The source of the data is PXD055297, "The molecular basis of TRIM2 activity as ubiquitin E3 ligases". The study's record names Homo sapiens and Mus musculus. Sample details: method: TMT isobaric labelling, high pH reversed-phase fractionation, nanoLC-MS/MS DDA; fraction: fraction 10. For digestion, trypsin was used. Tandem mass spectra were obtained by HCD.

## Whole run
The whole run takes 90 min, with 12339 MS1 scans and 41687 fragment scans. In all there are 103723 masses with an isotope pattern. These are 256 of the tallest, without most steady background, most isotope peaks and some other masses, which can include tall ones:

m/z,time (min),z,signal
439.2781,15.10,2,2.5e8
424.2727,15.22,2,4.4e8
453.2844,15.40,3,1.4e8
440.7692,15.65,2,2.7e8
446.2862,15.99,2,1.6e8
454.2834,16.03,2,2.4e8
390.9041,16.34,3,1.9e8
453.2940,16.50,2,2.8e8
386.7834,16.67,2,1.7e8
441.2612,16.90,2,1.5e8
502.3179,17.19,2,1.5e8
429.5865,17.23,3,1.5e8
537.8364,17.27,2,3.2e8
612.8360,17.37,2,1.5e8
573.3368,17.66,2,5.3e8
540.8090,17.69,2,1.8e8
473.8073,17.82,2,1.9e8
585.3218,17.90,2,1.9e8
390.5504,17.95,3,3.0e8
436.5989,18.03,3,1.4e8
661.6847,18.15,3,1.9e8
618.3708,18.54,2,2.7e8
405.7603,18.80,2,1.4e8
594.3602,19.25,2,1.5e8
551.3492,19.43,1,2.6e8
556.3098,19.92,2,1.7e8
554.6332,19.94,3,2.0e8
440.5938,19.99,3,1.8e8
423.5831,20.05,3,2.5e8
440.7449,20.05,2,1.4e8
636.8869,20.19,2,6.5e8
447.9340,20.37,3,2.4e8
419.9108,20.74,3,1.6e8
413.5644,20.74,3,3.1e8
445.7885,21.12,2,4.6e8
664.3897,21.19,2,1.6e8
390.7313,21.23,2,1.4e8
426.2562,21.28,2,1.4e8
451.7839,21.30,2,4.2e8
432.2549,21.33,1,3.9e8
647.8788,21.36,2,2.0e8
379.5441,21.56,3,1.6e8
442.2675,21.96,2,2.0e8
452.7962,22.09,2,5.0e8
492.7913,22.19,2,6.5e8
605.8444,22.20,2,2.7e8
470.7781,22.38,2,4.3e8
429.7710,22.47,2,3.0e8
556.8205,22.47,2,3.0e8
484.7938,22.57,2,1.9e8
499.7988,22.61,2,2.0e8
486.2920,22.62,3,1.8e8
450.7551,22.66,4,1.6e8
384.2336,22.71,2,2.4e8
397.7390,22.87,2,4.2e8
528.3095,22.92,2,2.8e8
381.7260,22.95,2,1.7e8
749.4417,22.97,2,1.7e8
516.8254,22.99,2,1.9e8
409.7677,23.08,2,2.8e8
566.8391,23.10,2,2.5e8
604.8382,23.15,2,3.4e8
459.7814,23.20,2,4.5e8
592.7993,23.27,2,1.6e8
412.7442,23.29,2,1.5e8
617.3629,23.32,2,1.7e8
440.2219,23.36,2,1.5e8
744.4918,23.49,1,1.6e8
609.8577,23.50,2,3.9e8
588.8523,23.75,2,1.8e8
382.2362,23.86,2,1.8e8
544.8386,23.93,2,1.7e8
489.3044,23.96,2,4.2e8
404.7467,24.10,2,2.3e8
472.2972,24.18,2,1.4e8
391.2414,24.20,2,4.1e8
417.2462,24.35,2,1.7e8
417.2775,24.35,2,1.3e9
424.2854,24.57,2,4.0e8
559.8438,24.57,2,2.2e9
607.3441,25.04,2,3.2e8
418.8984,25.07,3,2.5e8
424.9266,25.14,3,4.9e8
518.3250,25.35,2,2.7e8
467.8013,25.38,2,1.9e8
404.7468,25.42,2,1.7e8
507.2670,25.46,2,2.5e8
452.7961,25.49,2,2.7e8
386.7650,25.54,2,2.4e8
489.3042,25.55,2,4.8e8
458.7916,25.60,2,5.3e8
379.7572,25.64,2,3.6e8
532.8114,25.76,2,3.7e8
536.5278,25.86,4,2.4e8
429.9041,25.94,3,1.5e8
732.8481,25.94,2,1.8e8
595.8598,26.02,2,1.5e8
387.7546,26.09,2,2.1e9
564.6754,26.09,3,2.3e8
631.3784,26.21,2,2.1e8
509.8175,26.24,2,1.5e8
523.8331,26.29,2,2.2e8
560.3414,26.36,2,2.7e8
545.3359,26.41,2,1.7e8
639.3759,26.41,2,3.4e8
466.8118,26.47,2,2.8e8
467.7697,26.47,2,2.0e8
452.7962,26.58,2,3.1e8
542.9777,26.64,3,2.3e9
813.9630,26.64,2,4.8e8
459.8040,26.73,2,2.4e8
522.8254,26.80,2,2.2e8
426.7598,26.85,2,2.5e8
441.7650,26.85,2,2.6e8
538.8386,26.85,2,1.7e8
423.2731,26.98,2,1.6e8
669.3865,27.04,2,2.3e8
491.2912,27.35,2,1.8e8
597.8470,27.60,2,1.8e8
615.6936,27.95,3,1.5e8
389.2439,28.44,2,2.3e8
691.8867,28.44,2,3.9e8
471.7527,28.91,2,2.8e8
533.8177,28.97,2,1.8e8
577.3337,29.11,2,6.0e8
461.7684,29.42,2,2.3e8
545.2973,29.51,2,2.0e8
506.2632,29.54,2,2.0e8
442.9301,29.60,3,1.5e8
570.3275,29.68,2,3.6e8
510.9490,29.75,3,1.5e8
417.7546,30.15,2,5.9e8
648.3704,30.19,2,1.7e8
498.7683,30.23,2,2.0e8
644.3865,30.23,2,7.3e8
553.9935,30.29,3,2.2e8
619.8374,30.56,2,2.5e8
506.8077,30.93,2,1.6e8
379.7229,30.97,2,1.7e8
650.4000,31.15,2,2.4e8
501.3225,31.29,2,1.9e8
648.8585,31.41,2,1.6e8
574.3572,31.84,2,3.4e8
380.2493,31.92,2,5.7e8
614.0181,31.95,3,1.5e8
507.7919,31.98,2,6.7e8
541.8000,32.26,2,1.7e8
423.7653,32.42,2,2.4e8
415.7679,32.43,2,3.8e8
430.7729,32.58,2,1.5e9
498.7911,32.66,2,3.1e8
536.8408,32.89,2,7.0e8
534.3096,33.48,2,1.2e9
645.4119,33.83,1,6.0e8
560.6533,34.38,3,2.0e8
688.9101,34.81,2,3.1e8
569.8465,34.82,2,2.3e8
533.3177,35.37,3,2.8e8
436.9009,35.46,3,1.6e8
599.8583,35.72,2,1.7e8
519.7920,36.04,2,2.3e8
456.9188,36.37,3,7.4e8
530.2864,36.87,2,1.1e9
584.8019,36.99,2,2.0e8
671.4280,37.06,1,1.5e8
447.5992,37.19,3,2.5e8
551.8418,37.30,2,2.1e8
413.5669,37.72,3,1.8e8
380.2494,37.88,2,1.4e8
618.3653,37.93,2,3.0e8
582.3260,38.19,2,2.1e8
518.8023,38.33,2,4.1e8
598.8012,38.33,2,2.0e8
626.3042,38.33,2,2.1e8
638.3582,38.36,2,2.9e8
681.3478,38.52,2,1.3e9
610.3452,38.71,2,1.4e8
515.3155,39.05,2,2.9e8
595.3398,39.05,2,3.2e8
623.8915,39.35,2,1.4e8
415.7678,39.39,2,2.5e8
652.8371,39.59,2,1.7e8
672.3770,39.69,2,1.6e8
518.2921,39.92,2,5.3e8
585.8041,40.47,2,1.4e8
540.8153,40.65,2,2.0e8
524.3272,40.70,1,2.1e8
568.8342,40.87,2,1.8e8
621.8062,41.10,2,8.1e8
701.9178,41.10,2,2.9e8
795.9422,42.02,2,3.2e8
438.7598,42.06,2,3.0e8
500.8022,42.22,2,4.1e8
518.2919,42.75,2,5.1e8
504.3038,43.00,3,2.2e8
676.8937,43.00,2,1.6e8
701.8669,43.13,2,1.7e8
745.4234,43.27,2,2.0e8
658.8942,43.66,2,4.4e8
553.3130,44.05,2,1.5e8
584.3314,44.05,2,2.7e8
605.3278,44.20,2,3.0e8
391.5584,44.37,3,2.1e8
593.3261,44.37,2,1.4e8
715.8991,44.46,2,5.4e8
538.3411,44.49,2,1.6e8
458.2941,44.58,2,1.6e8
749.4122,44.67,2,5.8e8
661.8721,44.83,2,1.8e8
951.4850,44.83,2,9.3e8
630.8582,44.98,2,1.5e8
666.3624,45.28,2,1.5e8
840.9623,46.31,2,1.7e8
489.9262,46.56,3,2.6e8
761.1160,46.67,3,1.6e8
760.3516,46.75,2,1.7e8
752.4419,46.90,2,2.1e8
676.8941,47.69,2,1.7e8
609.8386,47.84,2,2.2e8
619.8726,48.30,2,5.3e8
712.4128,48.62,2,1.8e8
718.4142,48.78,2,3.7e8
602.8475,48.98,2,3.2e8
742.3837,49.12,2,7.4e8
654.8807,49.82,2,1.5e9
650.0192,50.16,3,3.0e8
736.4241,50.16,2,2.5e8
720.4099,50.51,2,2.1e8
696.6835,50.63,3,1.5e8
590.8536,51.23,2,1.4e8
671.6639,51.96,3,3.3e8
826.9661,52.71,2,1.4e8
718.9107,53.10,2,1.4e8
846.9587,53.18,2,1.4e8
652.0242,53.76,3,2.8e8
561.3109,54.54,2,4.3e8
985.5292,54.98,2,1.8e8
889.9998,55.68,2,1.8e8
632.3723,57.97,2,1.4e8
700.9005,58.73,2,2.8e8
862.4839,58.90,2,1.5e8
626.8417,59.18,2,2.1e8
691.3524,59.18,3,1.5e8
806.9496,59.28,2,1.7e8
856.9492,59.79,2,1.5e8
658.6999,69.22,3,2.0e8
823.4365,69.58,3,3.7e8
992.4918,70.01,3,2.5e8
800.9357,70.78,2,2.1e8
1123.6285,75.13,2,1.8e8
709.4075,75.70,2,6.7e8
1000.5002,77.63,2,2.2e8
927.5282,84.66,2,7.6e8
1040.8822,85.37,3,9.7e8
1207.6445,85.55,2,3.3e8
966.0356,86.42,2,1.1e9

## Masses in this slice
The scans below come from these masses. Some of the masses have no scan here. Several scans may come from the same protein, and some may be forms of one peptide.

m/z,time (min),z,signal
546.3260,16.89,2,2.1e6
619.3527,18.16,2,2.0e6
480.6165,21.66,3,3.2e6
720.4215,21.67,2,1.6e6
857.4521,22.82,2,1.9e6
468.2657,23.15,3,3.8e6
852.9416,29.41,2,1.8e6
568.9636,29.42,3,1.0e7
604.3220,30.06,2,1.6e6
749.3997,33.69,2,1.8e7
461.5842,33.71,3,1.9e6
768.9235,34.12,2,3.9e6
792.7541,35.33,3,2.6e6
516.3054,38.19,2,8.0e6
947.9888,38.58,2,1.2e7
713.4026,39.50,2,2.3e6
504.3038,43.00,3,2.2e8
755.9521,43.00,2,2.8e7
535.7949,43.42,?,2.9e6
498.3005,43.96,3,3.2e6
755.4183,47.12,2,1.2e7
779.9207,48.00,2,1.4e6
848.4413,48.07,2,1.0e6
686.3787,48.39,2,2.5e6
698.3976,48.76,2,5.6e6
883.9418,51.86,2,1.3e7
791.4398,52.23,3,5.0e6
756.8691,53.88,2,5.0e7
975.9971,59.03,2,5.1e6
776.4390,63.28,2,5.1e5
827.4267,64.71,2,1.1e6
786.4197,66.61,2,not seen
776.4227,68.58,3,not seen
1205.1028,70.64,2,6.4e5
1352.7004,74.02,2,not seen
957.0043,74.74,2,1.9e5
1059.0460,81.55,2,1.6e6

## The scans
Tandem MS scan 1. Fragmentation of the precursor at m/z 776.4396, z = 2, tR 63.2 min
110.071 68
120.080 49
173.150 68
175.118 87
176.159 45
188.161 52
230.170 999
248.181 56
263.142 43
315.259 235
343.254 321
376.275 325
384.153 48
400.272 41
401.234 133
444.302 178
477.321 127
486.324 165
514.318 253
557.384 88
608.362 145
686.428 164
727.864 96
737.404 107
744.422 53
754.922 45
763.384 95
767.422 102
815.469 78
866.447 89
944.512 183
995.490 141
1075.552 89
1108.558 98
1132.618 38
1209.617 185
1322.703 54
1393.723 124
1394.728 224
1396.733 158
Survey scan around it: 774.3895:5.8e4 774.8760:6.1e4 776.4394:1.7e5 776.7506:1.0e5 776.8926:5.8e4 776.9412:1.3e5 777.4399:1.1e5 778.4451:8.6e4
Peak identities:
376.275 y1
477.321 y2
608.362 y3
737.404 y4
866.447 y5
995.490 y6
1209.617 y8
343.254 b1
444.302 b2
557.384 b3
686.428 b4
815.469 b5
944.512 b6
1075.552 b7
315.259 a1
230.170 whole tag
Peptide matches: {"[TMT6plex]-ITLEEEMTK[TMT6plex]": "near certain, 99%"}
From: Protein disulfide-isomerase (P4hb, P09103)

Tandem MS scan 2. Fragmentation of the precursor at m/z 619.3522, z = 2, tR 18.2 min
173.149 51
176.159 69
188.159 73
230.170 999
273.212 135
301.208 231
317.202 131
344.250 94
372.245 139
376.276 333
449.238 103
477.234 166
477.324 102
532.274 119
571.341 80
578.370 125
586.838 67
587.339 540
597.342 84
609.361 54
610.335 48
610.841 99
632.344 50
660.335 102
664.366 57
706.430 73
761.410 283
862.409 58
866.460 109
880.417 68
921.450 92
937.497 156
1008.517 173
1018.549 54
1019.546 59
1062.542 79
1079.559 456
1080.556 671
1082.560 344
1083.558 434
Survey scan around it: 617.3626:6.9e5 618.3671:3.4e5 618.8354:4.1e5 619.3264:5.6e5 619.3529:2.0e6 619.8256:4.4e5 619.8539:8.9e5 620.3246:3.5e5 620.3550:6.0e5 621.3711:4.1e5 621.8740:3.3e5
Peak identities:
376.276 y1
477.324 y2
578.370 y3
706.430 y4
866.460 y5
937.497 y6
301.208 b1
372.245 b2
532.274 b3
660.335 b4
273.212 a1
344.250 a2
610.841 parent-NH3 2+
230.170 whole tag
Peptide matches: {"[TMT6plex]-AAC[Carbamidomethyl]QTTK[TMT6plex]": "near certain, 99%"}
From: Slit homolog 2 protein (Slit2, Q9R1B9)

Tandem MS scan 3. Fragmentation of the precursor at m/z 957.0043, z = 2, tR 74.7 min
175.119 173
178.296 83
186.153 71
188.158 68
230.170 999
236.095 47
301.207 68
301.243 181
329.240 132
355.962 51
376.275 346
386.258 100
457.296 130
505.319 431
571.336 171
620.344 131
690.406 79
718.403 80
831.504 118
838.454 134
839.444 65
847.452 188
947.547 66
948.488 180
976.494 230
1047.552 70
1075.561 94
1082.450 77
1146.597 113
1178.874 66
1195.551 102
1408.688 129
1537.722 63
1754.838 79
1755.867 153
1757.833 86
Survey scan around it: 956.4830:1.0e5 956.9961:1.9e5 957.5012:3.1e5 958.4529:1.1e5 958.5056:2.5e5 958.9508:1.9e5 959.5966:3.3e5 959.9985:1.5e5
Peak identities:
376.275 y1
505.319 y2
620.344 y3
838.454 y5
329.240 b1
386.258 b2
457.296 b3
571.336 b4
718.403 b5
847.452 b6
976.494 b7
1075.561 b8
1146.597 b9
1408.688 b11
1537.722 b12
301.243 a1
948.488 parent-NH3 2+
230.170 whole tag
Peptide matches: {"[TMT6plex]-VGANFEEVAFDEK[TMT6plex]": "near certain, 99%"}
From: Protein disulfide-isomerase (P4hb, P09103)

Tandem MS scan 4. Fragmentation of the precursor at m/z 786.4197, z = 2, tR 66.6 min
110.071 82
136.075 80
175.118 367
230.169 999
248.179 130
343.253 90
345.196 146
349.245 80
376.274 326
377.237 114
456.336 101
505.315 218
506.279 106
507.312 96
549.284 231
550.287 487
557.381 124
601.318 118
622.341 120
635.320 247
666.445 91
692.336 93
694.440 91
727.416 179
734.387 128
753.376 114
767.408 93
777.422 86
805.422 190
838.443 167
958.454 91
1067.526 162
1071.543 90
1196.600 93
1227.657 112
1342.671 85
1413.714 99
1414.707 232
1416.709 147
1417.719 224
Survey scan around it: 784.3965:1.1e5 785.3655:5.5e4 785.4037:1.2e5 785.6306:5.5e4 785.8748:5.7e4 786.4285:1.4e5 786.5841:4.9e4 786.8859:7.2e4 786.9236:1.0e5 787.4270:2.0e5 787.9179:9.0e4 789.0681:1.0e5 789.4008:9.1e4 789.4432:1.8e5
Relative to scan 3, the neutral mass is about 341.17 Da lighter. Recurring here: scan 3's y1, y2 and y5. Moved by the same mass: scan 3's b5 to 377.237 (b1 here), b6 to 506.279 (b2 here), b7 to 635.320 (b3 here), b8 to 734.387 (b4 here), b9 to 805.422 (b5 here).
Peak identities:
376.274 y1
505.315 y2
767.408 y4
838.443 y5
377.237 b1
506.279 b2
635.320 b3
734.387 b4
805.422 b5
1067.526 b7
349.245 a1
230.169 whole tag
Peptide matches: {"[TMT6plex]-FEEVAFDEK[TMT6plex]": "near certain, 99%"}
From: Protein disulfide-isomerase (P4hb, P09103)

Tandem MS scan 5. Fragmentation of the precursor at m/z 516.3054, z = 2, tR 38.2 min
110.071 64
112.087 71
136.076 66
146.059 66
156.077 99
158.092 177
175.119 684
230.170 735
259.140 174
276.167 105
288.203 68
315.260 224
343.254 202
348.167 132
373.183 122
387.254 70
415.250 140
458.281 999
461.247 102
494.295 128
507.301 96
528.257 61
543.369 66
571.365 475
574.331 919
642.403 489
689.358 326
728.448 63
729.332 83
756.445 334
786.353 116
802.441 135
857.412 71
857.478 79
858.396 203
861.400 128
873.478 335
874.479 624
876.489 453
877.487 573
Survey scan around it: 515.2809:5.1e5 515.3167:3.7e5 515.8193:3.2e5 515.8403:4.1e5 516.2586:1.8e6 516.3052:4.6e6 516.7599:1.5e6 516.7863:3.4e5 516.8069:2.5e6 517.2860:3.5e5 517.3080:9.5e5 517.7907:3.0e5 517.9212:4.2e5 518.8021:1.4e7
Peak identities:
175.119 y1
276.167 y2
461.247 y4
574.331 y5
689.358 y6
343.254 b1
458.281 b2
571.365 b3
642.403 b4
756.445 b5
158.092 y1-NH3
259.140 y2-NH3
373.183 y3-NH3
315.260 a1
543.369 a3
728.448 a5
507.301 parent-H2O 2+
112.087 R-NH3 immonium
230.170 whole tag
Peptide matches: {"[TMT6plex]-IDIANTR": "near certain, 99%"}
From: Synaptosomal-associated protein 23 (Snap23, O09044)

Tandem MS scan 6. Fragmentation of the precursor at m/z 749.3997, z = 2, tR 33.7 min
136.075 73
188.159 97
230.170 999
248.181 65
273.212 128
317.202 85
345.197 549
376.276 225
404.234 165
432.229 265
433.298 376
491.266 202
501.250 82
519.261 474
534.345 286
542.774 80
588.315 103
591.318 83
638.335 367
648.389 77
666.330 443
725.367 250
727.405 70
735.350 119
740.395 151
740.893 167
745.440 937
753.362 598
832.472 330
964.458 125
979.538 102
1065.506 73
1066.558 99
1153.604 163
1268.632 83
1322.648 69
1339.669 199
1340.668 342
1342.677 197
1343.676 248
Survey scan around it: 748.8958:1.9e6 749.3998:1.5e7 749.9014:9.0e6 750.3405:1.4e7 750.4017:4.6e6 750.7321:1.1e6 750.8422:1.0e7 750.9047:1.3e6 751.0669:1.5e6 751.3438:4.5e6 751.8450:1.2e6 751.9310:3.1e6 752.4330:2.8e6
Peak identities:
376.276 y1
433.298 y2
534.345 y3
648.389 y4
745.440 y5
832.472 y6
979.538 y7
1153.604 y9
345.197 b1
432.229 b2
519.261 b3
666.330 b4
753.362 b5
964.458 b7
1065.506 b8
501.250 b3-H2O
735.350 b5-H2O
317.202 a1
404.234 a2
491.266 a3
638.335 a4
725.367 a5
740.395 parent-H2O 2+
740.893 parent-NH3 2+
230.170 whole tag
Peptide matches: {"[TMT6plex]-DSSFSPNTGK[TMT6plex]": "near certain, 99%"}
From: Non-selective voltage-gated ion channel VDAC1 (Vdac1, Q60932)

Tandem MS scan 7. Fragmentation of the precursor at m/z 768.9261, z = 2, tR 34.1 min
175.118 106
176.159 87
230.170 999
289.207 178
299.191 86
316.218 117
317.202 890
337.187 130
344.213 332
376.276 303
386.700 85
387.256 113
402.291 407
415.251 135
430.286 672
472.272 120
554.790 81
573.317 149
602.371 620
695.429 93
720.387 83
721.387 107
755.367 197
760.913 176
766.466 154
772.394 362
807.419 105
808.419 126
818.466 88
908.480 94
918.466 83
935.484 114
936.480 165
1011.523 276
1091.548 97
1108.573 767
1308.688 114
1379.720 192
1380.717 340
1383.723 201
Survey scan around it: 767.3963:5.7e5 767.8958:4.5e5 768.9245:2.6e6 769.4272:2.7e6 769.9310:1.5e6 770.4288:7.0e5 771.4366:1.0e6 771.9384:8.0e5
Peak identities:
376.276 y1
602.371 y3
344.213 b1
415.251 b2
472.272 b3
573.317 b4
720.387 b5
807.419 b6
935.484 b7
316.218 a1
387.256 a2
230.170 whole tag
Peptide matches: {"[TMT6plex]-NAGTFSQPEK[TMT6plex]": "near certain, 99%"}
From: Mitotic checkpoint protein BUB3 (Bub3, Q9WVA3)

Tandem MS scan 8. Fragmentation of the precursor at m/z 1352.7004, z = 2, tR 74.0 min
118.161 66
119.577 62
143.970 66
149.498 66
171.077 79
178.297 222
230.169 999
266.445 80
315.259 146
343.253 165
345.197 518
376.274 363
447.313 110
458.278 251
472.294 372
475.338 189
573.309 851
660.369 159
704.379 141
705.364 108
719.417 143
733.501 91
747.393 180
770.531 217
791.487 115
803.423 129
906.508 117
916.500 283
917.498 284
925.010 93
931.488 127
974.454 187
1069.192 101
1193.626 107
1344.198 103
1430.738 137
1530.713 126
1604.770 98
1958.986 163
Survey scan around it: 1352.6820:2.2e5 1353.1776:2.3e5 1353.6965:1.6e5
Peak identities: no ion series assigned
Peptide matches: unassigned

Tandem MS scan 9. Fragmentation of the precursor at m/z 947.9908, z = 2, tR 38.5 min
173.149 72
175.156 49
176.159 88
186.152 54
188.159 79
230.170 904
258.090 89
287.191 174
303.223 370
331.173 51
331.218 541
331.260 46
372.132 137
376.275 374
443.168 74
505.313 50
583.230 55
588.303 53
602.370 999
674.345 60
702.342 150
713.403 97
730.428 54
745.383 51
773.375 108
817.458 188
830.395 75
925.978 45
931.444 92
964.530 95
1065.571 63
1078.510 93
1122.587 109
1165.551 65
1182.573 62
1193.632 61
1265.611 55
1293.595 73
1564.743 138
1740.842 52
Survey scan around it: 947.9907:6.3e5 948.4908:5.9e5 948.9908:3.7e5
Relative to scan 7, this peptide measures about 358.13 Da heavier. Shared peaks include that scan's y1 and y3. Moved by the same mass: scan 7's b1 to 702.342 (b4 here), b2 to 773.375 (b5 here), b3 to 830.395 (b6 here), b4 to 931.444 (b7 here), b5 to 1078.510 (b8 here).
Peak identities:
376.275 y1
505.313 y2
602.370 y3
730.428 y4
817.458 y5
964.530 y6
1065.571 y7
1122.587 y8
1193.632 y9
1564.743 y12
331.218 b1
588.303 b3
702.342 b4
773.375 b5
830.395 b6
931.444 b7
1078.510 b8
1165.551 b9
1293.595 b10
713.403 y4-NH3
303.223 a1
674.345 a4
745.383 a5
1265.611 a10
258.090 int PC[Carbamidomethyl]
372.132 int PC[Carbamidomethyl]N
443.168 int PC[Carbamidomethyl]NA
230.170 whole tag
Peptide matches: {"[TMT6plex]-TPC[Carbamidomethyl]NAGTFSQPEK[TMT6plex]": "near certain, 99%"}
From: Mitotic checkpoint protein BUB3 (Bub3, Q9WVA3)

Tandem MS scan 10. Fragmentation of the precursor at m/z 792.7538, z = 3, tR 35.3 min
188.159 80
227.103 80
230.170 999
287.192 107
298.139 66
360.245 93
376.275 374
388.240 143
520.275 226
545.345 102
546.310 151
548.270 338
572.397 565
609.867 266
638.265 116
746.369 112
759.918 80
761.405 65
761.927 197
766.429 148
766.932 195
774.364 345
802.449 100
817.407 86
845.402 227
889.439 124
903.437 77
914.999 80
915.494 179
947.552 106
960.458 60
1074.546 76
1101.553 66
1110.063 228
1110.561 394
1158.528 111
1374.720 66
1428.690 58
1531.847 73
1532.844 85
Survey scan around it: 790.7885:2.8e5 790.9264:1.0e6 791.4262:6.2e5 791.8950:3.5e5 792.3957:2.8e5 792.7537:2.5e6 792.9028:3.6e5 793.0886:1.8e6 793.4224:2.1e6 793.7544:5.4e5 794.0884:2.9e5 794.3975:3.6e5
Peak identities:
376.275 y1
572.397 y3
545.345 y5 2+
609.867 y6 2+
1531.847 y9
766.429 y9 2+
914.999 y12 2+
287.192 b1
388.240 b2
548.270 b3
774.364 b5
845.402 b6
1158.528 b9
360.245 a2
520.275 a3
746.369 a5
817.407 a6
227.103 int PE
298.139 int PEA
230.170 whole tag
766.932 y9 2+ 13C
1532.844 y9 13C
Peptide matches: {"[TMT6plex]-GTC[Carbamidomethyl]PEAPTDEC[Carbamidomethyl]K[TMT6plex]PVK[TMT6plex]": "near certain, 99%"}
From: Serotransferrin (TF, P02787, Homo sapiens)

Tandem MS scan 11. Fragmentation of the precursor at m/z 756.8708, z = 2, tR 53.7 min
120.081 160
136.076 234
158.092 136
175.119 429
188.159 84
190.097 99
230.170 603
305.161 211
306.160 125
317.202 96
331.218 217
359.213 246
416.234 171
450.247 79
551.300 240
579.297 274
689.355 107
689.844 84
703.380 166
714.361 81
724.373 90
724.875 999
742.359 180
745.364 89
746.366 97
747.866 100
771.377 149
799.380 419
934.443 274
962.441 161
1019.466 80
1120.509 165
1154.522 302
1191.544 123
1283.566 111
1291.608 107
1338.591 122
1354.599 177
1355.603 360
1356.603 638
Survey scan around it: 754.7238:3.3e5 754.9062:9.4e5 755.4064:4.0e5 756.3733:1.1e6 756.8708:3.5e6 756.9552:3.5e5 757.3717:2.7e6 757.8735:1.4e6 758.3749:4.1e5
Peak identities:
175.119 y1
450.247 y4
551.300 y5
714.361 y6
771.377 y7
934.443 y8
1154.522 y10
359.213 b1
416.234 b2
579.297 b3
742.359 b4
799.380 b5
962.441 b6
1120.509 b8
1191.544 b9
158.092 y1-NH3
305.161 y2-NH3
331.218 a1
747.866 parent-H2O 2+
120.081 F immonium
136.076 Y immonium
230.170 whole tag
Peptide matches: {"[TMT6plex]-EGYYGYTGAFR": "near certain, 99%"}
From: Serotransferrin (TF, P02787, Homo sapiens)

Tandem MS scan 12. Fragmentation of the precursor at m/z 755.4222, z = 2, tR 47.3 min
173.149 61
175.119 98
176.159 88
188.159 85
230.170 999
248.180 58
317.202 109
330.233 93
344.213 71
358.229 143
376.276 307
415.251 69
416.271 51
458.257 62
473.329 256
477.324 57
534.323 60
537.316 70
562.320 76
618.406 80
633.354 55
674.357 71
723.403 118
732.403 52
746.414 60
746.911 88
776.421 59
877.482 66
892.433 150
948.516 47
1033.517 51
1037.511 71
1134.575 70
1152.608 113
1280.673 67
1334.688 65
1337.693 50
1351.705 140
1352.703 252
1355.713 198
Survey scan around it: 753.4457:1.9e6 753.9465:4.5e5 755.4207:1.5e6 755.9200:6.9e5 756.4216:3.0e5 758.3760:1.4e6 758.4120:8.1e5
Peak identities:
376.276 y1
477.324 y2
344.213 b1
458.257 b2
1033.517 b7
1134.575 b8
746.414 parent-H2O 2+
746.911 parent-NH3 2+
230.170 whole tag
Peptide matches: {"[TMT6plex]-NNFEGEITK[TMT6plex]": "very likely, 95%"}
From: Protein disulfide-isomerase (P4hb, P09103)

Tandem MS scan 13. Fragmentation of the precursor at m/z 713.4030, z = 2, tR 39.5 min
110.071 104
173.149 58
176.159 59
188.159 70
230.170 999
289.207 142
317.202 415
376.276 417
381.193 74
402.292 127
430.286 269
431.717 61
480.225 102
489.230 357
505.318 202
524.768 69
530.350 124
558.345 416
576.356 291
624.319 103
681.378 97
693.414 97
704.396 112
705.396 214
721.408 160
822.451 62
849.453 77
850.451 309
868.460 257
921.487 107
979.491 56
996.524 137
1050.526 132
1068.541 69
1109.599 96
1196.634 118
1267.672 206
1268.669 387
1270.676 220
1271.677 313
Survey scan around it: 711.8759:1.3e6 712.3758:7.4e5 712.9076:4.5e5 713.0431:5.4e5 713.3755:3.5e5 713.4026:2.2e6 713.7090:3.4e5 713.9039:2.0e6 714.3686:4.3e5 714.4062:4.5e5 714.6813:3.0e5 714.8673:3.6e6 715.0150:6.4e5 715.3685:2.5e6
Peak identities:
376.276 y1
576.356 y3
705.396 y4
868.460 y5
996.524 y6
1109.599 y7
317.202 b1
430.286 b2
558.345 b3
721.408 b4
850.451 b5
979.491 b6
1050.526 b7
289.207 a1
402.292 a2
530.350 a3
693.414 a4
822.451 a5
704.396 parent-H2O 2+
230.170 whole tag
Peptide matches: {"[TMT6plex]-SLQYEEAK[TMT6plex]": "near certain, 99%"}
From: Protein WWC2 (Wwc2, Q6NXJ0)

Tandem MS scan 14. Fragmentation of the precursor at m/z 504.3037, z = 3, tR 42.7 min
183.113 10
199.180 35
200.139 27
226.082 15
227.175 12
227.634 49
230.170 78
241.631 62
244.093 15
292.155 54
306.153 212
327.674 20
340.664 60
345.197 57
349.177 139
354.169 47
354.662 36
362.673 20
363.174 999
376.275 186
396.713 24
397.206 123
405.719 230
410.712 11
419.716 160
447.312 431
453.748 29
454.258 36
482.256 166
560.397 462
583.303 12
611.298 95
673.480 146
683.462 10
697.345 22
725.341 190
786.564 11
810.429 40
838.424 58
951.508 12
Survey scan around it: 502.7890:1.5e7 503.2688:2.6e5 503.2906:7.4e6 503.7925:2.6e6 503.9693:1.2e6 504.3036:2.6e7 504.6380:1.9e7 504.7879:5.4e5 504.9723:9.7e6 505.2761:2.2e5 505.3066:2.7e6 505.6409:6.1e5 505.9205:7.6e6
Peak identities:
376.275 y1
447.312 y2
560.397 y3
673.480 y4
786.564 y5
345.197 b1
482.256 b2
241.631 b2 2+
611.298 b3
306.153 b3 2+
725.341 b4
363.174 b4 2+
838.424 b5
419.716 b5 2+
951.508 b6
354.169 b4-H2O 2+
354.662 b4-NH3 2+
410.712 b5-H2O 2+
454.258 a2
583.303 a3
697.345 a4
810.429 a5
199.180 int II-CO
226.082 int EN-H2O
227.175 int II
244.093 int EN
230.170 whole tag
Peptide matches: {"[TMT6plex]-DHENIIIAK[TMT6plex]": "near certain, 99%"}
From: Protein disulfide-isomerase (P4hb, P09103)

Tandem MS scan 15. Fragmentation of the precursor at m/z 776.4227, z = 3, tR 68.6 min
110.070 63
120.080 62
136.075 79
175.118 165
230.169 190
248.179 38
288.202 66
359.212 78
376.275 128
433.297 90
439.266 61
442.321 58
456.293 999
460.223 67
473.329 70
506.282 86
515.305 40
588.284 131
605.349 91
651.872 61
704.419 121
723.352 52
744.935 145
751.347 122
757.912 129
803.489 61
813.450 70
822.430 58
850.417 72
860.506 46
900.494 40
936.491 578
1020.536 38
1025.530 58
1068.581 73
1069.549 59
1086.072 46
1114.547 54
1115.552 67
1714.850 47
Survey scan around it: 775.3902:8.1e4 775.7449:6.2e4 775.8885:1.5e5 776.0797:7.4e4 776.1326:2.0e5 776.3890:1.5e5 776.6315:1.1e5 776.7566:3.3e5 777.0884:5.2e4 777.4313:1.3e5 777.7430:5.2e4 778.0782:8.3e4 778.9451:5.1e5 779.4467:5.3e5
Peak identities:
175.118 y1
288.202 y2
456.293 y4
813.450 y7
1025.530 y9
359.212 b1
506.282 b2
605.349 b3
704.419 b4
803.489 b5
860.506 b6
651.872 b10 2+
757.912 b12 2+
822.430 b13 2+
936.491 b15 2+
1020.536 b17 2+
439.266 y4-NH3
120.080 F immonium
230.169 whole tag
Peptide matches: {"[TMT6plex]-EFVVVGATNRPDELDPALR": "near certain, 99%"}
From: ATPase family gene 2 protein homolog B (Afg2b, A0A7N9VSG0)

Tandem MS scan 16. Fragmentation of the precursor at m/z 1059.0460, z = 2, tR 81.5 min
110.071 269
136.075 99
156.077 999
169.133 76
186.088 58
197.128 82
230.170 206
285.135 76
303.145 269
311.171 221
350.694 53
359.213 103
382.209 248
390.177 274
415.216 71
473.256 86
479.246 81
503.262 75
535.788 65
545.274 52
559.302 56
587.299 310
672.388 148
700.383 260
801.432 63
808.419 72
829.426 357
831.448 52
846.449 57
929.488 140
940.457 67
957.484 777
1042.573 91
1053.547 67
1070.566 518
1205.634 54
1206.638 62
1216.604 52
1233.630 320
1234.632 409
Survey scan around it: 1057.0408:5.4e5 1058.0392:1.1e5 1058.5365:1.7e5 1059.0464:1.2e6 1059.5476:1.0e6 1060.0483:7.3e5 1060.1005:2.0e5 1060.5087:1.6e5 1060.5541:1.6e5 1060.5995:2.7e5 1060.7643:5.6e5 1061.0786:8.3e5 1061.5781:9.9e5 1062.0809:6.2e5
Peak identities:
156.077 y1
303.145 y2
390.177 y3
503.262 y4
359.213 b1
473.256 b2
587.299 b3
700.383 b4
829.426 b5
957.484 b6
1070.566 b7
1233.630 b8
285.135 y2-H2O
940.457 b6-NH3
1053.547 b7-NH3
1216.604 b8-NH3
559.302 a3
672.388 a4
801.432 a5
929.488 a6
1042.573 a7
1205.634 a8
169.133 int PV-CO
186.088 int NA
197.128 int PV
311.171 int PVN
382.209 int PVNA
110.071 H immonium
136.075 Y immonium
230.170 whole tag
1206.638 a8 13C
1234.632 b8 13C
Peptide matches: {"[TMT6plex]-ENNIEQIYPVNAISFH": "near certain, 99%"}
From: Mitotic checkpoint protein BUB3 (Bub3, Q9WVA3)

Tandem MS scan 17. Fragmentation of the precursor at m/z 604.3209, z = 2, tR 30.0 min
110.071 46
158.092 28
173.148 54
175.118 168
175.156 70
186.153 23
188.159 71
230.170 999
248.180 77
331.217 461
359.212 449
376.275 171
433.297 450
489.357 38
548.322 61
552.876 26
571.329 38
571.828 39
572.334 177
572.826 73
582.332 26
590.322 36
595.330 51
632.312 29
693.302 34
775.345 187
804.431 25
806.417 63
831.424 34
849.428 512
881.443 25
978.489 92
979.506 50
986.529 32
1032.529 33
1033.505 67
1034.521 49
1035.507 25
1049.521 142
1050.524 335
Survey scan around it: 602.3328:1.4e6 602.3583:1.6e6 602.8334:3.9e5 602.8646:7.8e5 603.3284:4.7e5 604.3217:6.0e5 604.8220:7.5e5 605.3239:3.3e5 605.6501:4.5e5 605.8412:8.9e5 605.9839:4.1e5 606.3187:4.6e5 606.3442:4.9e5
Peak identities: no ion series assigned
Peptide matches: no peptide assigned

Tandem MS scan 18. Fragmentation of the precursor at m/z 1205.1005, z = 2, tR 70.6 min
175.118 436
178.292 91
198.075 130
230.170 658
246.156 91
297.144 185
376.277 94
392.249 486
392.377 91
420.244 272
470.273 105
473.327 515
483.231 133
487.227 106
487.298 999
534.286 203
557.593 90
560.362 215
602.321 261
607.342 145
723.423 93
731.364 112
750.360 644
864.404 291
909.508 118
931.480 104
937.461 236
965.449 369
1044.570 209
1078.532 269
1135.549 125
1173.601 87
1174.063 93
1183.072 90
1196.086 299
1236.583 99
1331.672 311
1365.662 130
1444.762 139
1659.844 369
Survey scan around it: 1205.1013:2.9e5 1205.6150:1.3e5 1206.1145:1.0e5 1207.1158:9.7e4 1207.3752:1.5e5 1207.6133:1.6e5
Peak identities:
175.118 y1
246.156 y2
487.298 y4
602.321 y5
731.364 y6
931.480 y8
1044.570 y9
1173.601 y10
1331.672 y12
1444.762 y13
1659.844 y15
420.244 b1
534.286 b2
750.360 b4
864.404 b5
965.449 b6
1078.532 b7
1135.549 b8
1236.583 b9
1365.662 b10
470.273 y4-NH3
392.249 a1
607.342 a3
937.461 a6
1196.086 parent-H2O 2+
230.170 whole tag
Peptide matches: {"[TMT6plex]-W[Trp->Kynurenin]NTDNTLGTEITVEDQLAR": "very likely, 90%"}
From: Non-selective voltage-gated ion channel VDAC1 (Vdac1, Q60932)

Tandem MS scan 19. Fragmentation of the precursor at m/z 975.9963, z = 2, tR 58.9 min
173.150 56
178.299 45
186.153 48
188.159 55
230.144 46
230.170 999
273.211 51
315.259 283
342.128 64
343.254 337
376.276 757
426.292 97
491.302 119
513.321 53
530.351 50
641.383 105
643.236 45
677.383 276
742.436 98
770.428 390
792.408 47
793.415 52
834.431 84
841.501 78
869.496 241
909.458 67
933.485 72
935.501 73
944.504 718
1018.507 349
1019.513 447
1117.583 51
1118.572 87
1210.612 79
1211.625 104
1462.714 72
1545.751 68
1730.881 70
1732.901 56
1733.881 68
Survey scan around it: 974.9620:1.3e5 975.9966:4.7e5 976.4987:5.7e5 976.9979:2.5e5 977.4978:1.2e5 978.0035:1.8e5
Peak identities:
376.276 y1
491.302 y2
677.383 y3
792.408 y4
1018.507 y6
1117.583 y7
343.254 b1
834.431 b5
933.485 b6
426.292 b2-CH4SO
513.321 b3-CH4SO
641.383 b4-CH4SO
770.428 b5-CH4SO
869.496 b6-CH4SO
1210.612 b9-CH4SO
315.259 a1
342.128 int PED
643.236 int PEDWD
230.170 whole tag
1019.513 y6 13C
1211.625 b9-CH4SO 13C
Peptide matches: {"[TMT6plex]-LM[Oxidation]SQEVPEDWDK[TMT6plex]": "near certain, 99%"}
From: Protein disulfide-isomerase (P4hb, P09103)

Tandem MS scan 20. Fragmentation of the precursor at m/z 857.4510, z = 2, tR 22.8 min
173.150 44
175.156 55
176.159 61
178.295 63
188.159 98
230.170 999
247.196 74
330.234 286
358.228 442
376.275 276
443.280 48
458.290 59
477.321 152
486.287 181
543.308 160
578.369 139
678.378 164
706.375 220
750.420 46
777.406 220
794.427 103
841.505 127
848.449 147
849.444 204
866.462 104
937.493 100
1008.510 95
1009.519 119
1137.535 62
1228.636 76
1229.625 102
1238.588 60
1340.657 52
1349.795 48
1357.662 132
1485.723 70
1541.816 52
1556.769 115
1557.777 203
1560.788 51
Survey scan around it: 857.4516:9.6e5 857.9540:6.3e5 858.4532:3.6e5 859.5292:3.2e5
Against scan 2, this peptide measures about 476.20 Da heavier. The peaks in common include scan 2's y1, y2, y3, y5 and y6. Shifted by that mass: that scan's b1 to 777.406 (b5 here), b2 to 848.449 (b6 here).
Peak identities:
376.275 y1
477.321 y2
578.369 y3
866.462 y5
937.493 y6
1228.636 y9
358.228 b1
486.287 b2
543.308 b3
706.375 b4
777.406 b5
848.449 b6
849.444 y5-NH3
330.234 a1
458.290 a2
678.378 a4
230.170 whole tag
Peptide matches: {"[TMT6plex]-QQGYAAC[Carbamidomethyl]QTTK[TMT6plex]": "near certain, 99%"}
From: Slit homolog 2 protein (Slit2, Q9R1B9)

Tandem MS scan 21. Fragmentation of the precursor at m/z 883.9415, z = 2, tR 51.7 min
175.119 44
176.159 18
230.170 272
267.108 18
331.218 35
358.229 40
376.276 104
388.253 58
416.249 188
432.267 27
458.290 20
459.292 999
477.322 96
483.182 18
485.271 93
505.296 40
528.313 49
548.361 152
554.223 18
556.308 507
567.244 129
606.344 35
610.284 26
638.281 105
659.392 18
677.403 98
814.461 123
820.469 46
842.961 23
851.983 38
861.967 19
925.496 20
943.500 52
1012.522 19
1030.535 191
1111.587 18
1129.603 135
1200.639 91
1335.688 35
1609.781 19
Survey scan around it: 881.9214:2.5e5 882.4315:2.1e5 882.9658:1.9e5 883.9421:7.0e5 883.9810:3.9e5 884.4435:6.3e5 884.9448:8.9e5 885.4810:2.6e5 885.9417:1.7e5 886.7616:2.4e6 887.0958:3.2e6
Peak identities:
376.276 y1
477.322 y2
548.361 y3
677.403 y4
814.461 y5
943.500 y6
1030.535 y7
1129.603 y8
1200.639 y9
416.249 b1
567.244 b2
638.281 b3
659.392 y4-H2O
925.496 y6-H2O
1012.522 y7-H2O
1111.587 y8-H2O
388.253 a1
610.284 a3
267.108 int EH
483.182 int SEHE
230.170 whole tag
Peptide matches: {"[TMT6plex]-WC[Trioxidation]AVSEHEATK[TMT6plex]": "very likely, 90%"}
From: Serotransferrin (TF, P02787, Homo sapiens)

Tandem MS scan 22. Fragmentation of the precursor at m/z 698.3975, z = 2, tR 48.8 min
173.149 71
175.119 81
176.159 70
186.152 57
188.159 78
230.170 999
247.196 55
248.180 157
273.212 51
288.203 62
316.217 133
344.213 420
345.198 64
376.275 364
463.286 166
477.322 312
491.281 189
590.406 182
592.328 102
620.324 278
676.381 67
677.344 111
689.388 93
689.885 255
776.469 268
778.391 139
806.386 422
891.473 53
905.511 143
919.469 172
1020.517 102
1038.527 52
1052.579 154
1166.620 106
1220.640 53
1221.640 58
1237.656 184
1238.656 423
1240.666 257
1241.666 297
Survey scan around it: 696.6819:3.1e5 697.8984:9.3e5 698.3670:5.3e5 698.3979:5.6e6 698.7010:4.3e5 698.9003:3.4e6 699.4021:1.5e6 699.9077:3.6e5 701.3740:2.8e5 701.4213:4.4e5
Relative to scan 12, this peptide measures about 114.05 Da lighter. Shared peaks include that scan's b1, y1 and y2. Shifted by that mass: scan 12's b7 to 919.469 (b6 here), b8 to 1020.517 (b7 here).
Peak identities:
376.275 y1
477.322 y2
590.406 y3
776.469 y5
905.511 y6
1052.579 y7
344.213 b1
491.281 b2
620.324 b3
677.344 b4
806.386 b5
919.469 b6
1020.517 b7
316.217 a1
463.286 a2
592.328 a3
778.391 a5
891.473 a6
689.388 parent-H2O 2+
689.885 parent-NH3 2+
230.170 whole tag
Peptide matches: {"[TMT6plex]-NFEGEITK[TMT6plex]": "near certain, 99%"}
From: Protein disulfide-isomerase (P4hb, P09103)

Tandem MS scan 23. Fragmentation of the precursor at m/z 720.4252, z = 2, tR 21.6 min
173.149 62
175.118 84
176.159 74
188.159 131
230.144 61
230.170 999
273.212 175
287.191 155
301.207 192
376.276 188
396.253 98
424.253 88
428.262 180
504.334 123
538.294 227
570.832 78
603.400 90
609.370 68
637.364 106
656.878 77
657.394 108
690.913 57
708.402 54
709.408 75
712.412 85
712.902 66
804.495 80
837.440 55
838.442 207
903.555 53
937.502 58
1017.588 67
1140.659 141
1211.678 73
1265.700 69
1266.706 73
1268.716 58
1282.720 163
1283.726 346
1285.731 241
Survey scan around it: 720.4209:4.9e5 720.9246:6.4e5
Peak identities:
376.276 y1
504.334 y2
603.400 y3
287.191 b1
424.253 b2
538.294 b3
637.364 b4
708.402 b5
837.440 b6
396.253 a2
609.370 a4
230.170 whole tag
Peptide matches: {"[TMT6plex]-GHNVAEVQK[TMT6plex]": "very likely, 90%"}
From: Slit homolog 2 protein (Slit2, Q9R1B9)

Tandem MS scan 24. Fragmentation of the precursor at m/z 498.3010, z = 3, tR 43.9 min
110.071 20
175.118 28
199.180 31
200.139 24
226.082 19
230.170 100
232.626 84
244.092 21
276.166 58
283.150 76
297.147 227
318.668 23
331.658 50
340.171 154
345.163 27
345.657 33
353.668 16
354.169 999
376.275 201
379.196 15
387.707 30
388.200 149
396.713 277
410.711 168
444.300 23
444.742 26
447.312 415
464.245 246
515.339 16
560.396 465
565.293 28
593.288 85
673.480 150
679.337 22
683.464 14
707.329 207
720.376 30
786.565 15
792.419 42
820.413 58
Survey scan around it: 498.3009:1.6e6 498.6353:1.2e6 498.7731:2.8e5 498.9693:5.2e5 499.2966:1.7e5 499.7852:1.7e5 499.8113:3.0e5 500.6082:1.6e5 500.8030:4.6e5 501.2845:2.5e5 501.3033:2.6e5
Relative to scan 14, the neutral mass is about 18.01 Da lighter. Recurring here: scan 14's y1, y2, y3, y4 and y5. Moved by the same mass, divided by the ion's charge: scan 14's b2 to 464.245, b2 2+ to 232.626, b3 to 593.288, b3 2+ to 297.147, b4 to 707.329.
Peak identities:
376.275 y1
447.312 y2
560.396 y3
673.480 y4
786.565 y5
464.245 b2
232.626 b2 2+
593.288 b3
297.147 b3 2+
707.329 b4
354.169 b4 2+
820.413 b5
410.711 b5 2+
345.163 b4-H2O 2+
345.657 b4-NH3 2+
565.293 a3
679.337 a4
792.419 a5
226.082 int EN-H2O
244.092 int EN
110.071 H immonium
230.170 whole tag
Peptide matches: {"[TMT6plex]-D[Dehydrated]HENIIIAK[TMT6plex]": "very likely, 90%"}
From: Protein disulfide-isomerase (P4hb, P09103)

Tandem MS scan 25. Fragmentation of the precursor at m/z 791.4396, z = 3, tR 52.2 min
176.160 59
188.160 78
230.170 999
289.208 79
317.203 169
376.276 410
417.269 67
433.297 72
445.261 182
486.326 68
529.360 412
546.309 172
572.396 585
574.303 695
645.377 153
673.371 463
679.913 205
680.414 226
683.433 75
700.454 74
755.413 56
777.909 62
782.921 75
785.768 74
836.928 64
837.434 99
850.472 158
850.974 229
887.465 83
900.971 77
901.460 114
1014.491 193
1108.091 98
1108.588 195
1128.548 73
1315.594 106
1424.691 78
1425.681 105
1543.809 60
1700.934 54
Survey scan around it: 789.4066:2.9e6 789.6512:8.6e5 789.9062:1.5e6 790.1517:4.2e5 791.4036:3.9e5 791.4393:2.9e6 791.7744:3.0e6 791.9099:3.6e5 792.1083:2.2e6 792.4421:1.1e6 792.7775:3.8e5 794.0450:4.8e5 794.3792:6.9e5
Peak identities:
376.276 y1
572.396 y3
700.454 y4
529.360 y5 2+
679.913 y7 2+
850.472 y10 2+
317.203 b1
445.261 b2
574.303 b3
673.371 b4
1014.491 b7
1315.594 b9
836.928 b10 2+
683.433 y4-NH3
289.208 a1
417.269 a2
546.309 a3
645.377 a4
785.768 parent-NH3 3+
486.326 int K[TMT6plex]Q
230.170 whole tag
680.414 y7 2+ 13C
837.434 b10 2+ 13C
850.974 y10 2+ 13C
Peptide matches: {"[TMT6plex]-SQEVPEDWDK[TMT6plex]QPVK[TMT6plex]": "near certain, 99%"}
From: Protein disulfide-isomerase (P4hb, P09103)

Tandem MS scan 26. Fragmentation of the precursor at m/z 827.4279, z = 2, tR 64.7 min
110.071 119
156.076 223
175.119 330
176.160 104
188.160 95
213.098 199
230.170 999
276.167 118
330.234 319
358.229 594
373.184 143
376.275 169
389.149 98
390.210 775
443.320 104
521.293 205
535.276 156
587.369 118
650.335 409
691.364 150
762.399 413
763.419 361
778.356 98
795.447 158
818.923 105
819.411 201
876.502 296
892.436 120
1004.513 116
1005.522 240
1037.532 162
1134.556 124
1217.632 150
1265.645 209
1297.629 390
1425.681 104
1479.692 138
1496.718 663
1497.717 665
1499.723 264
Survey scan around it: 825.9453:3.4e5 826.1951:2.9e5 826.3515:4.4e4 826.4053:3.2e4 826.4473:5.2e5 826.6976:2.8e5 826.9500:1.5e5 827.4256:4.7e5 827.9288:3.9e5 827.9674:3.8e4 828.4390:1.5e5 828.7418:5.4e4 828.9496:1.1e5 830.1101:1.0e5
Peak identities:
175.119 y1
276.167 y2
390.210 y3
778.356 y6
1004.513 y8
358.229 b1
521.293 b2
650.335 b3
763.419 b4
876.502 b5
373.184 y3-NH3
330.234 a1
389.149 int C[Carbamidomethyl]LD
230.170 whole tag
Peptide matches: {"[TMT6plex]-QYELLC[Carbamidomethyl]LDNTR": "near certain, 99%"}
From: Serotransferrin (TF, P02787, Homo sapiens)

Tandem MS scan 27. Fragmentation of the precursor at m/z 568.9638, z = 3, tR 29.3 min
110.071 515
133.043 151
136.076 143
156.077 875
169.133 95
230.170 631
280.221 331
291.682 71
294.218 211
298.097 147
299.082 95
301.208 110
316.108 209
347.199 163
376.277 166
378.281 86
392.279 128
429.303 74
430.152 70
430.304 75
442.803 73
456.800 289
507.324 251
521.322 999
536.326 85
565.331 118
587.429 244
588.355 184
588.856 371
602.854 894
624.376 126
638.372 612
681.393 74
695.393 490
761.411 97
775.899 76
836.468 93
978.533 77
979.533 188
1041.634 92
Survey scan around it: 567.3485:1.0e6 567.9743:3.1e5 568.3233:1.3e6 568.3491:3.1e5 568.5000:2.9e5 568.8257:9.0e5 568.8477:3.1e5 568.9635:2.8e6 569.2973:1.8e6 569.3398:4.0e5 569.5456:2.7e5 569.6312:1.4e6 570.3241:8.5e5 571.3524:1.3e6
Peak identities:
156.077 y1
316.108 y2
430.152 y3
587.429 b1
294.218 b1 2+
392.279 b3 2+
456.800 b4 2+
1041.634 b5
521.322 b5 2+
602.854 b6 2+
638.372 b7 2+
695.393 b8 2+
298.097 y2-H2O
110.071 H immonium
133.043 C(cam) immonium
136.076 Y immonium
230.170 whole tag
Peptide matches: {"[TMT6plex]-K[TMT6plex]PVEEYANC[Carbamidomethyl]H": "near certain, 99%"}
From: Serotransferrin (TF, P02787, Homo sapiens)

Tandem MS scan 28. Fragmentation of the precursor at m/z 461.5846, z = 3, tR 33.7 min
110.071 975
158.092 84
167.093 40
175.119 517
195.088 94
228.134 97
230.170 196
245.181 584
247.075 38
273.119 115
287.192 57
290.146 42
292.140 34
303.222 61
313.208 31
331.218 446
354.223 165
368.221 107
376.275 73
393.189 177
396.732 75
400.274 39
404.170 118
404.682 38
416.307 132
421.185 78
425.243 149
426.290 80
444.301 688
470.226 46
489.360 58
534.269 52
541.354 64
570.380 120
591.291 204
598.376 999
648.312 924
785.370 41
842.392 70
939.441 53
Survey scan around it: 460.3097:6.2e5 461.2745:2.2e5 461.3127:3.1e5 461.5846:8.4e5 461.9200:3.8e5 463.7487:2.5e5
Peak identities:
175.119 y1
290.146 y2
421.185 y3
534.269 y4
591.291 y5
648.312 y6
785.370 y7
393.189 y7 2+
842.392 y8
939.441 y9
470.226 y9 2+
331.218 b1
444.301 b2
541.354 b3
598.376 b4
368.221 b5 2+
396.732 b6 2+
425.243 b7 2+
158.092 y1-NH3
273.119 y2-NH3
426.290 b2-H2O
303.222 a1
416.307 a2
570.380 a4
167.093 int GH-CO
195.088 int GH
228.134 int GGI
247.075 int MD
292.140 int PGH
110.071 H immonium
230.170 whole tag
Peptide matches: {"[TMT6plex]-TIPGHGGIMDR": "near certain, 99%"}
From: Phosphatidate cytidylyltransferase 2 (Cds2, Q99L43) (or a close relative)

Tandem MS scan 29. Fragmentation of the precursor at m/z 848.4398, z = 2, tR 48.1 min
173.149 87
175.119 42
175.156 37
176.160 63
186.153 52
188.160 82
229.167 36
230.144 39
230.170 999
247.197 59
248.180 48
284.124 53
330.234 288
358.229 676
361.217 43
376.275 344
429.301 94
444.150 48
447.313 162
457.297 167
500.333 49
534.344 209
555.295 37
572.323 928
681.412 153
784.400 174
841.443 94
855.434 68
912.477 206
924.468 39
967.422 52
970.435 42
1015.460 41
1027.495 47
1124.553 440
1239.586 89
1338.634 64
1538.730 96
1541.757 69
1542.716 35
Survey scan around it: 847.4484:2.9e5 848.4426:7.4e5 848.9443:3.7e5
Peak identities:
376.275 y1
447.313 y2
534.344 y3
681.412 y4
841.443 y5
912.477 y6
1027.495 y7
1124.553 y8
1239.586 y9
358.229 b1
457.297 b2
572.323 b3
784.400 b5
855.434 b6
1015.460 b7
555.295 b3-NH3
330.234 a1
429.301 a2
284.124 int PDA
230.170 whole tag
Peptide matches: {"[TMT6plex]-QVDPDAC[Carbamidomethyl]FSAK[TMT6plex]": "near certain, 99%"}
From: Non-selective voltage-gated ion channel VDAC1 (Vdac1, Q60932)

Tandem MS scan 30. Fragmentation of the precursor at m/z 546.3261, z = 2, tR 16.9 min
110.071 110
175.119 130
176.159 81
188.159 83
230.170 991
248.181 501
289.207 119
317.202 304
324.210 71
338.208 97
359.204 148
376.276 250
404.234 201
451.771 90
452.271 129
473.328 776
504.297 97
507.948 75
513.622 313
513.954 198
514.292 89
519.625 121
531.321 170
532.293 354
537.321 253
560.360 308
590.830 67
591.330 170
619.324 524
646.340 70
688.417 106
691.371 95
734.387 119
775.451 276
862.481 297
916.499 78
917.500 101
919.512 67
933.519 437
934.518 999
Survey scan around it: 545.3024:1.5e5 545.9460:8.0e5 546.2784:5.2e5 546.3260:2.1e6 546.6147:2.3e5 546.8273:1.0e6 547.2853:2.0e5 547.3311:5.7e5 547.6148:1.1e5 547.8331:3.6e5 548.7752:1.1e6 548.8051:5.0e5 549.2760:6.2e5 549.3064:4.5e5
Peak identities:
376.276 y1
473.328 y2
560.360 y3
688.417 y5
775.451 y6
317.202 b1
404.234 b2
532.293 b4
619.324 b5
289.207 a1
504.297 a4
591.330 a5
537.321 parent-H2O 2+
230.170 whole tag
Peptide matches: {"[TMT6plex]-SSGASPK[TMT6plex]": "very likely, 95%"}
From: Kinesin-like protein KIF26B (KIF26B, Q2KJY2, Homo sapiens)

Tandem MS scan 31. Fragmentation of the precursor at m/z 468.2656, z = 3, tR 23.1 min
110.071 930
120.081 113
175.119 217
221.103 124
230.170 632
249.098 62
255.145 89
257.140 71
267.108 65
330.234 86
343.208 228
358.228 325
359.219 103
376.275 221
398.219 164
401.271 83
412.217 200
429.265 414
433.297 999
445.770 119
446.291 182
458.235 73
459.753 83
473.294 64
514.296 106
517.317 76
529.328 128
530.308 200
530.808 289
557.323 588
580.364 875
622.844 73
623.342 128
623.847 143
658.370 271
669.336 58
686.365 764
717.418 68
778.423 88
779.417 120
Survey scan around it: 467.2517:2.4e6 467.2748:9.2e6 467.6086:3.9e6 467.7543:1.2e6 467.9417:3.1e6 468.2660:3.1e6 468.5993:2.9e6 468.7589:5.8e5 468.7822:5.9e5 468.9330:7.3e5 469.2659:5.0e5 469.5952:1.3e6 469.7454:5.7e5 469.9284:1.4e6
Peak identities:
376.275 y1
433.297 y2
580.364 y3
717.418 y4
359.219 y4 2+
358.228 b1
429.265 b2
557.323 b3
686.365 b4
412.217 b5 2+
669.336 b4-NH3
330.234 a1
401.271 a2
529.328 a3
658.370 a4
249.098 int EH-H2O
267.108 int EH
110.071 H immonium
120.081 F immonium
230.170 whole tag
Peptide matches: {"[TMT6plex]-QAQEHFGK[TMT6plex]": "near certain, 99%"}
From: Serotransferrin (TF, P02787, Homo sapiens)

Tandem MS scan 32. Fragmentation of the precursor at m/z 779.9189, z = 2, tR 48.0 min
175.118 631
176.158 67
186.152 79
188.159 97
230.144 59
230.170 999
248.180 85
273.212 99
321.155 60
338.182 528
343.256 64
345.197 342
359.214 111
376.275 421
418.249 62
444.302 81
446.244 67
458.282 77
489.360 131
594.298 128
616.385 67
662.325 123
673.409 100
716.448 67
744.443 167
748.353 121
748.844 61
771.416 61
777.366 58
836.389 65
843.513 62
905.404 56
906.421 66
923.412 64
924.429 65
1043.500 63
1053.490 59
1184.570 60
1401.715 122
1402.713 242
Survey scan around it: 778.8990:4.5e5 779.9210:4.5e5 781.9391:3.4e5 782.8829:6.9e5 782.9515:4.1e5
Peak identities:
376.275 y1
489.360 y2
345.197 b1
446.244 b2
662.325 b4
836.389 b6
923.412 b7
905.404 b7-H2O
418.249 a2
771.416 parent-NH3 2+
230.170 whole tag
Peptide matches: {"[TMT6plex]-DTSESSSFLK[TMT6plex]": "very likely, 95%"}
From: Kinesin-like protein KIF26B (KIF26B, Q2KJY2, Homo sapiens)

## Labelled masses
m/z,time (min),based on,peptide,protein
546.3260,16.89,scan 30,[TMT6plex]-SSGASPK[TMT6plex],KIF26B
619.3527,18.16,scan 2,[TMT6plex]-AAC[Carbamidomethyl]QTTK[TMT6plex],Slit2
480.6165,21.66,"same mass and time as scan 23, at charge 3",[TMT6plex]-GHNVAEVQK[TMT6plex],Slit2
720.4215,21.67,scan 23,[TMT6plex]-GHNVAEVQK[TMT6plex],Slit2
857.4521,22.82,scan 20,[TMT6plex]-QQGYAAC[Carbamidomethyl]QTTK[TMT6plex],Slit2
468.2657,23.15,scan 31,[TMT6plex]-QAQEHFGK[TMT6plex],TF
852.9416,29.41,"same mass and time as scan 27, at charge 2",[TMT6plex]-K[TMT6plex]PVEEYANC[Carbamidomethyl]H,TF
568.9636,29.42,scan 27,[TMT6plex]-K[TMT6plex]PVEEYANC[Carbamidomethyl]H,TF
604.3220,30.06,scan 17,unassigned,-
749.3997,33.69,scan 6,[TMT6plex]-DSSFSPNTGK[TMT6plex],Vdac1
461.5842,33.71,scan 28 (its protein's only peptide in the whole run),[TMT6plex]-TIPGHGGIMDR,Cds2 (or a close relative) (rests on one peptide)
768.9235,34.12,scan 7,[TMT6plex]-NAGTFSQPEK[TMT6plex],Bub3
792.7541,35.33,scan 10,[TMT6plex]-GTC[Carbamidomethyl]PEAPTDEC[Carbamidomethyl]K[TMT6plex]PVK[TMT6plex],TF
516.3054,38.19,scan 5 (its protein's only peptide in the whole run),[TMT6plex]-IDIANTR,Snap23 (rests on one peptide)
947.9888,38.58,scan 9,[TMT6plex]-TPC[Carbamidomethyl]NAGTFSQPEK[TMT6plex],Bub3
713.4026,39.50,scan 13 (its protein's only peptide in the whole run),[TMT6plex]-SLQYEEAK[TMT6plex],Wwc2 (rests on one peptide)
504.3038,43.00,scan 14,[TMT6plex]-DHENIIIAK[TMT6plex],P4hb
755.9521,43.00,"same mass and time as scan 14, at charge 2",[TMT6plex]-DHENIIIAK[TMT6plex],P4hb
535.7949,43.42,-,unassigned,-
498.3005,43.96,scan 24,[TMT6plex]-D[Dehydrated]HENIIIAK[TMT6plex],P4hb
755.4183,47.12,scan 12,[TMT6plex]-NNFEGEITK[TMT6plex],P4hb
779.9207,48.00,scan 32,[TMT6plex]-DTSESSSFLK[TMT6plex],KIF26B
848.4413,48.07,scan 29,[TMT6plex]-QVDPDAC[Carbamidomethyl]FSAK[TMT6plex],Vdac1
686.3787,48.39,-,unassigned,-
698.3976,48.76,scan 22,[TMT6plex]-NFEGEITK[TMT6plex],P4hb
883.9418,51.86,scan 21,[TMT6plex]-WC[Trioxidation]AVSEHEATK[TMT6plex],TF
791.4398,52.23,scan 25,[TMT6plex]-SQEVPEDWDK[TMT6plex]QPVK[TMT6plex],P4hb
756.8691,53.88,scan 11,[TMT6plex]-EGYYGYTGAFR,TF
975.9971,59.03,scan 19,[TMT6plex]-LM[Oxidation]SQEVPEDWDK[TMT6plex],P4hb
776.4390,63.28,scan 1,[TMT6plex]-ITLEEEMTK[TMT6plex],P4hb
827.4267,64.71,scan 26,[TMT6plex]-QYELLC[Carbamidomethyl]LDNTR,TF
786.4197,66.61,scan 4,[TMT6plex]-FEEVAFDEK[TMT6plex],P4hb
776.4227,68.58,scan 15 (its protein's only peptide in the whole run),[TMT6plex]-EFVVVGATNRPDELDPALR,Afg2b (rests on one peptide)
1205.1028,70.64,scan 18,[TMT6plex]-W[Trp->Kynurenin]NTDNTLGTEITVEDQLAR,Vdac1
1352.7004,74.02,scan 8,unassigned,-
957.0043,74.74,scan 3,[TMT6plex]-VGANFEEVAFDEK[TMT6plex],P4hb
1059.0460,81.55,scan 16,[TMT6plex]-ENNIEQIYPVNAISFH,Bub3

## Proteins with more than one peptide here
- Scans 1, 3, 4, 12, 14, 19, 22, 24 and 25: 8 peptides of Protein disulfide-isomerase (P4hb, P09103). These scans cover residues 216-224, 320-328, 357-372, 375-387 and 418-426 of its 509 residues.
- Scans 2, 20 and 23: 3 peptides of Slit homolog 2 protein (Slit2, Q9R1B9). These scans cover residues 244-252 and 1457-1467 of its 1521 residues.
- Scans 6, 18 and 29: 3 peptides of Non-selective voltage-gated ion channel VDAC1 (Vdac1, Q60932). These scans cover residues 88-106, 113-122 and 239-249 of its 296 residues.
- Scans 7, 9 and 16: 3 peptides of Mitotic checkpoint protein BUB3 (Bub3, Q9WVA3). These scans cover residues 127-139 and 228-243 of its 326 residues.
- Scans 10, 11, 21, 26, 27 and 31: 6 peptides of Serotransferrin (TF, P02787, Homo sapiens). These scans cover residues 27-37, 241-251, 288-295, 348-362, 531-541 and 588-597 of its 698 residues.
- Scans 30 and 32: 2 peptides of Kinesin-like protein KIF26B (KIF26B, Q2KJY2, Homo sapiens). These scans cover residues 464-473 and 1720-1726 of its 2108 residues.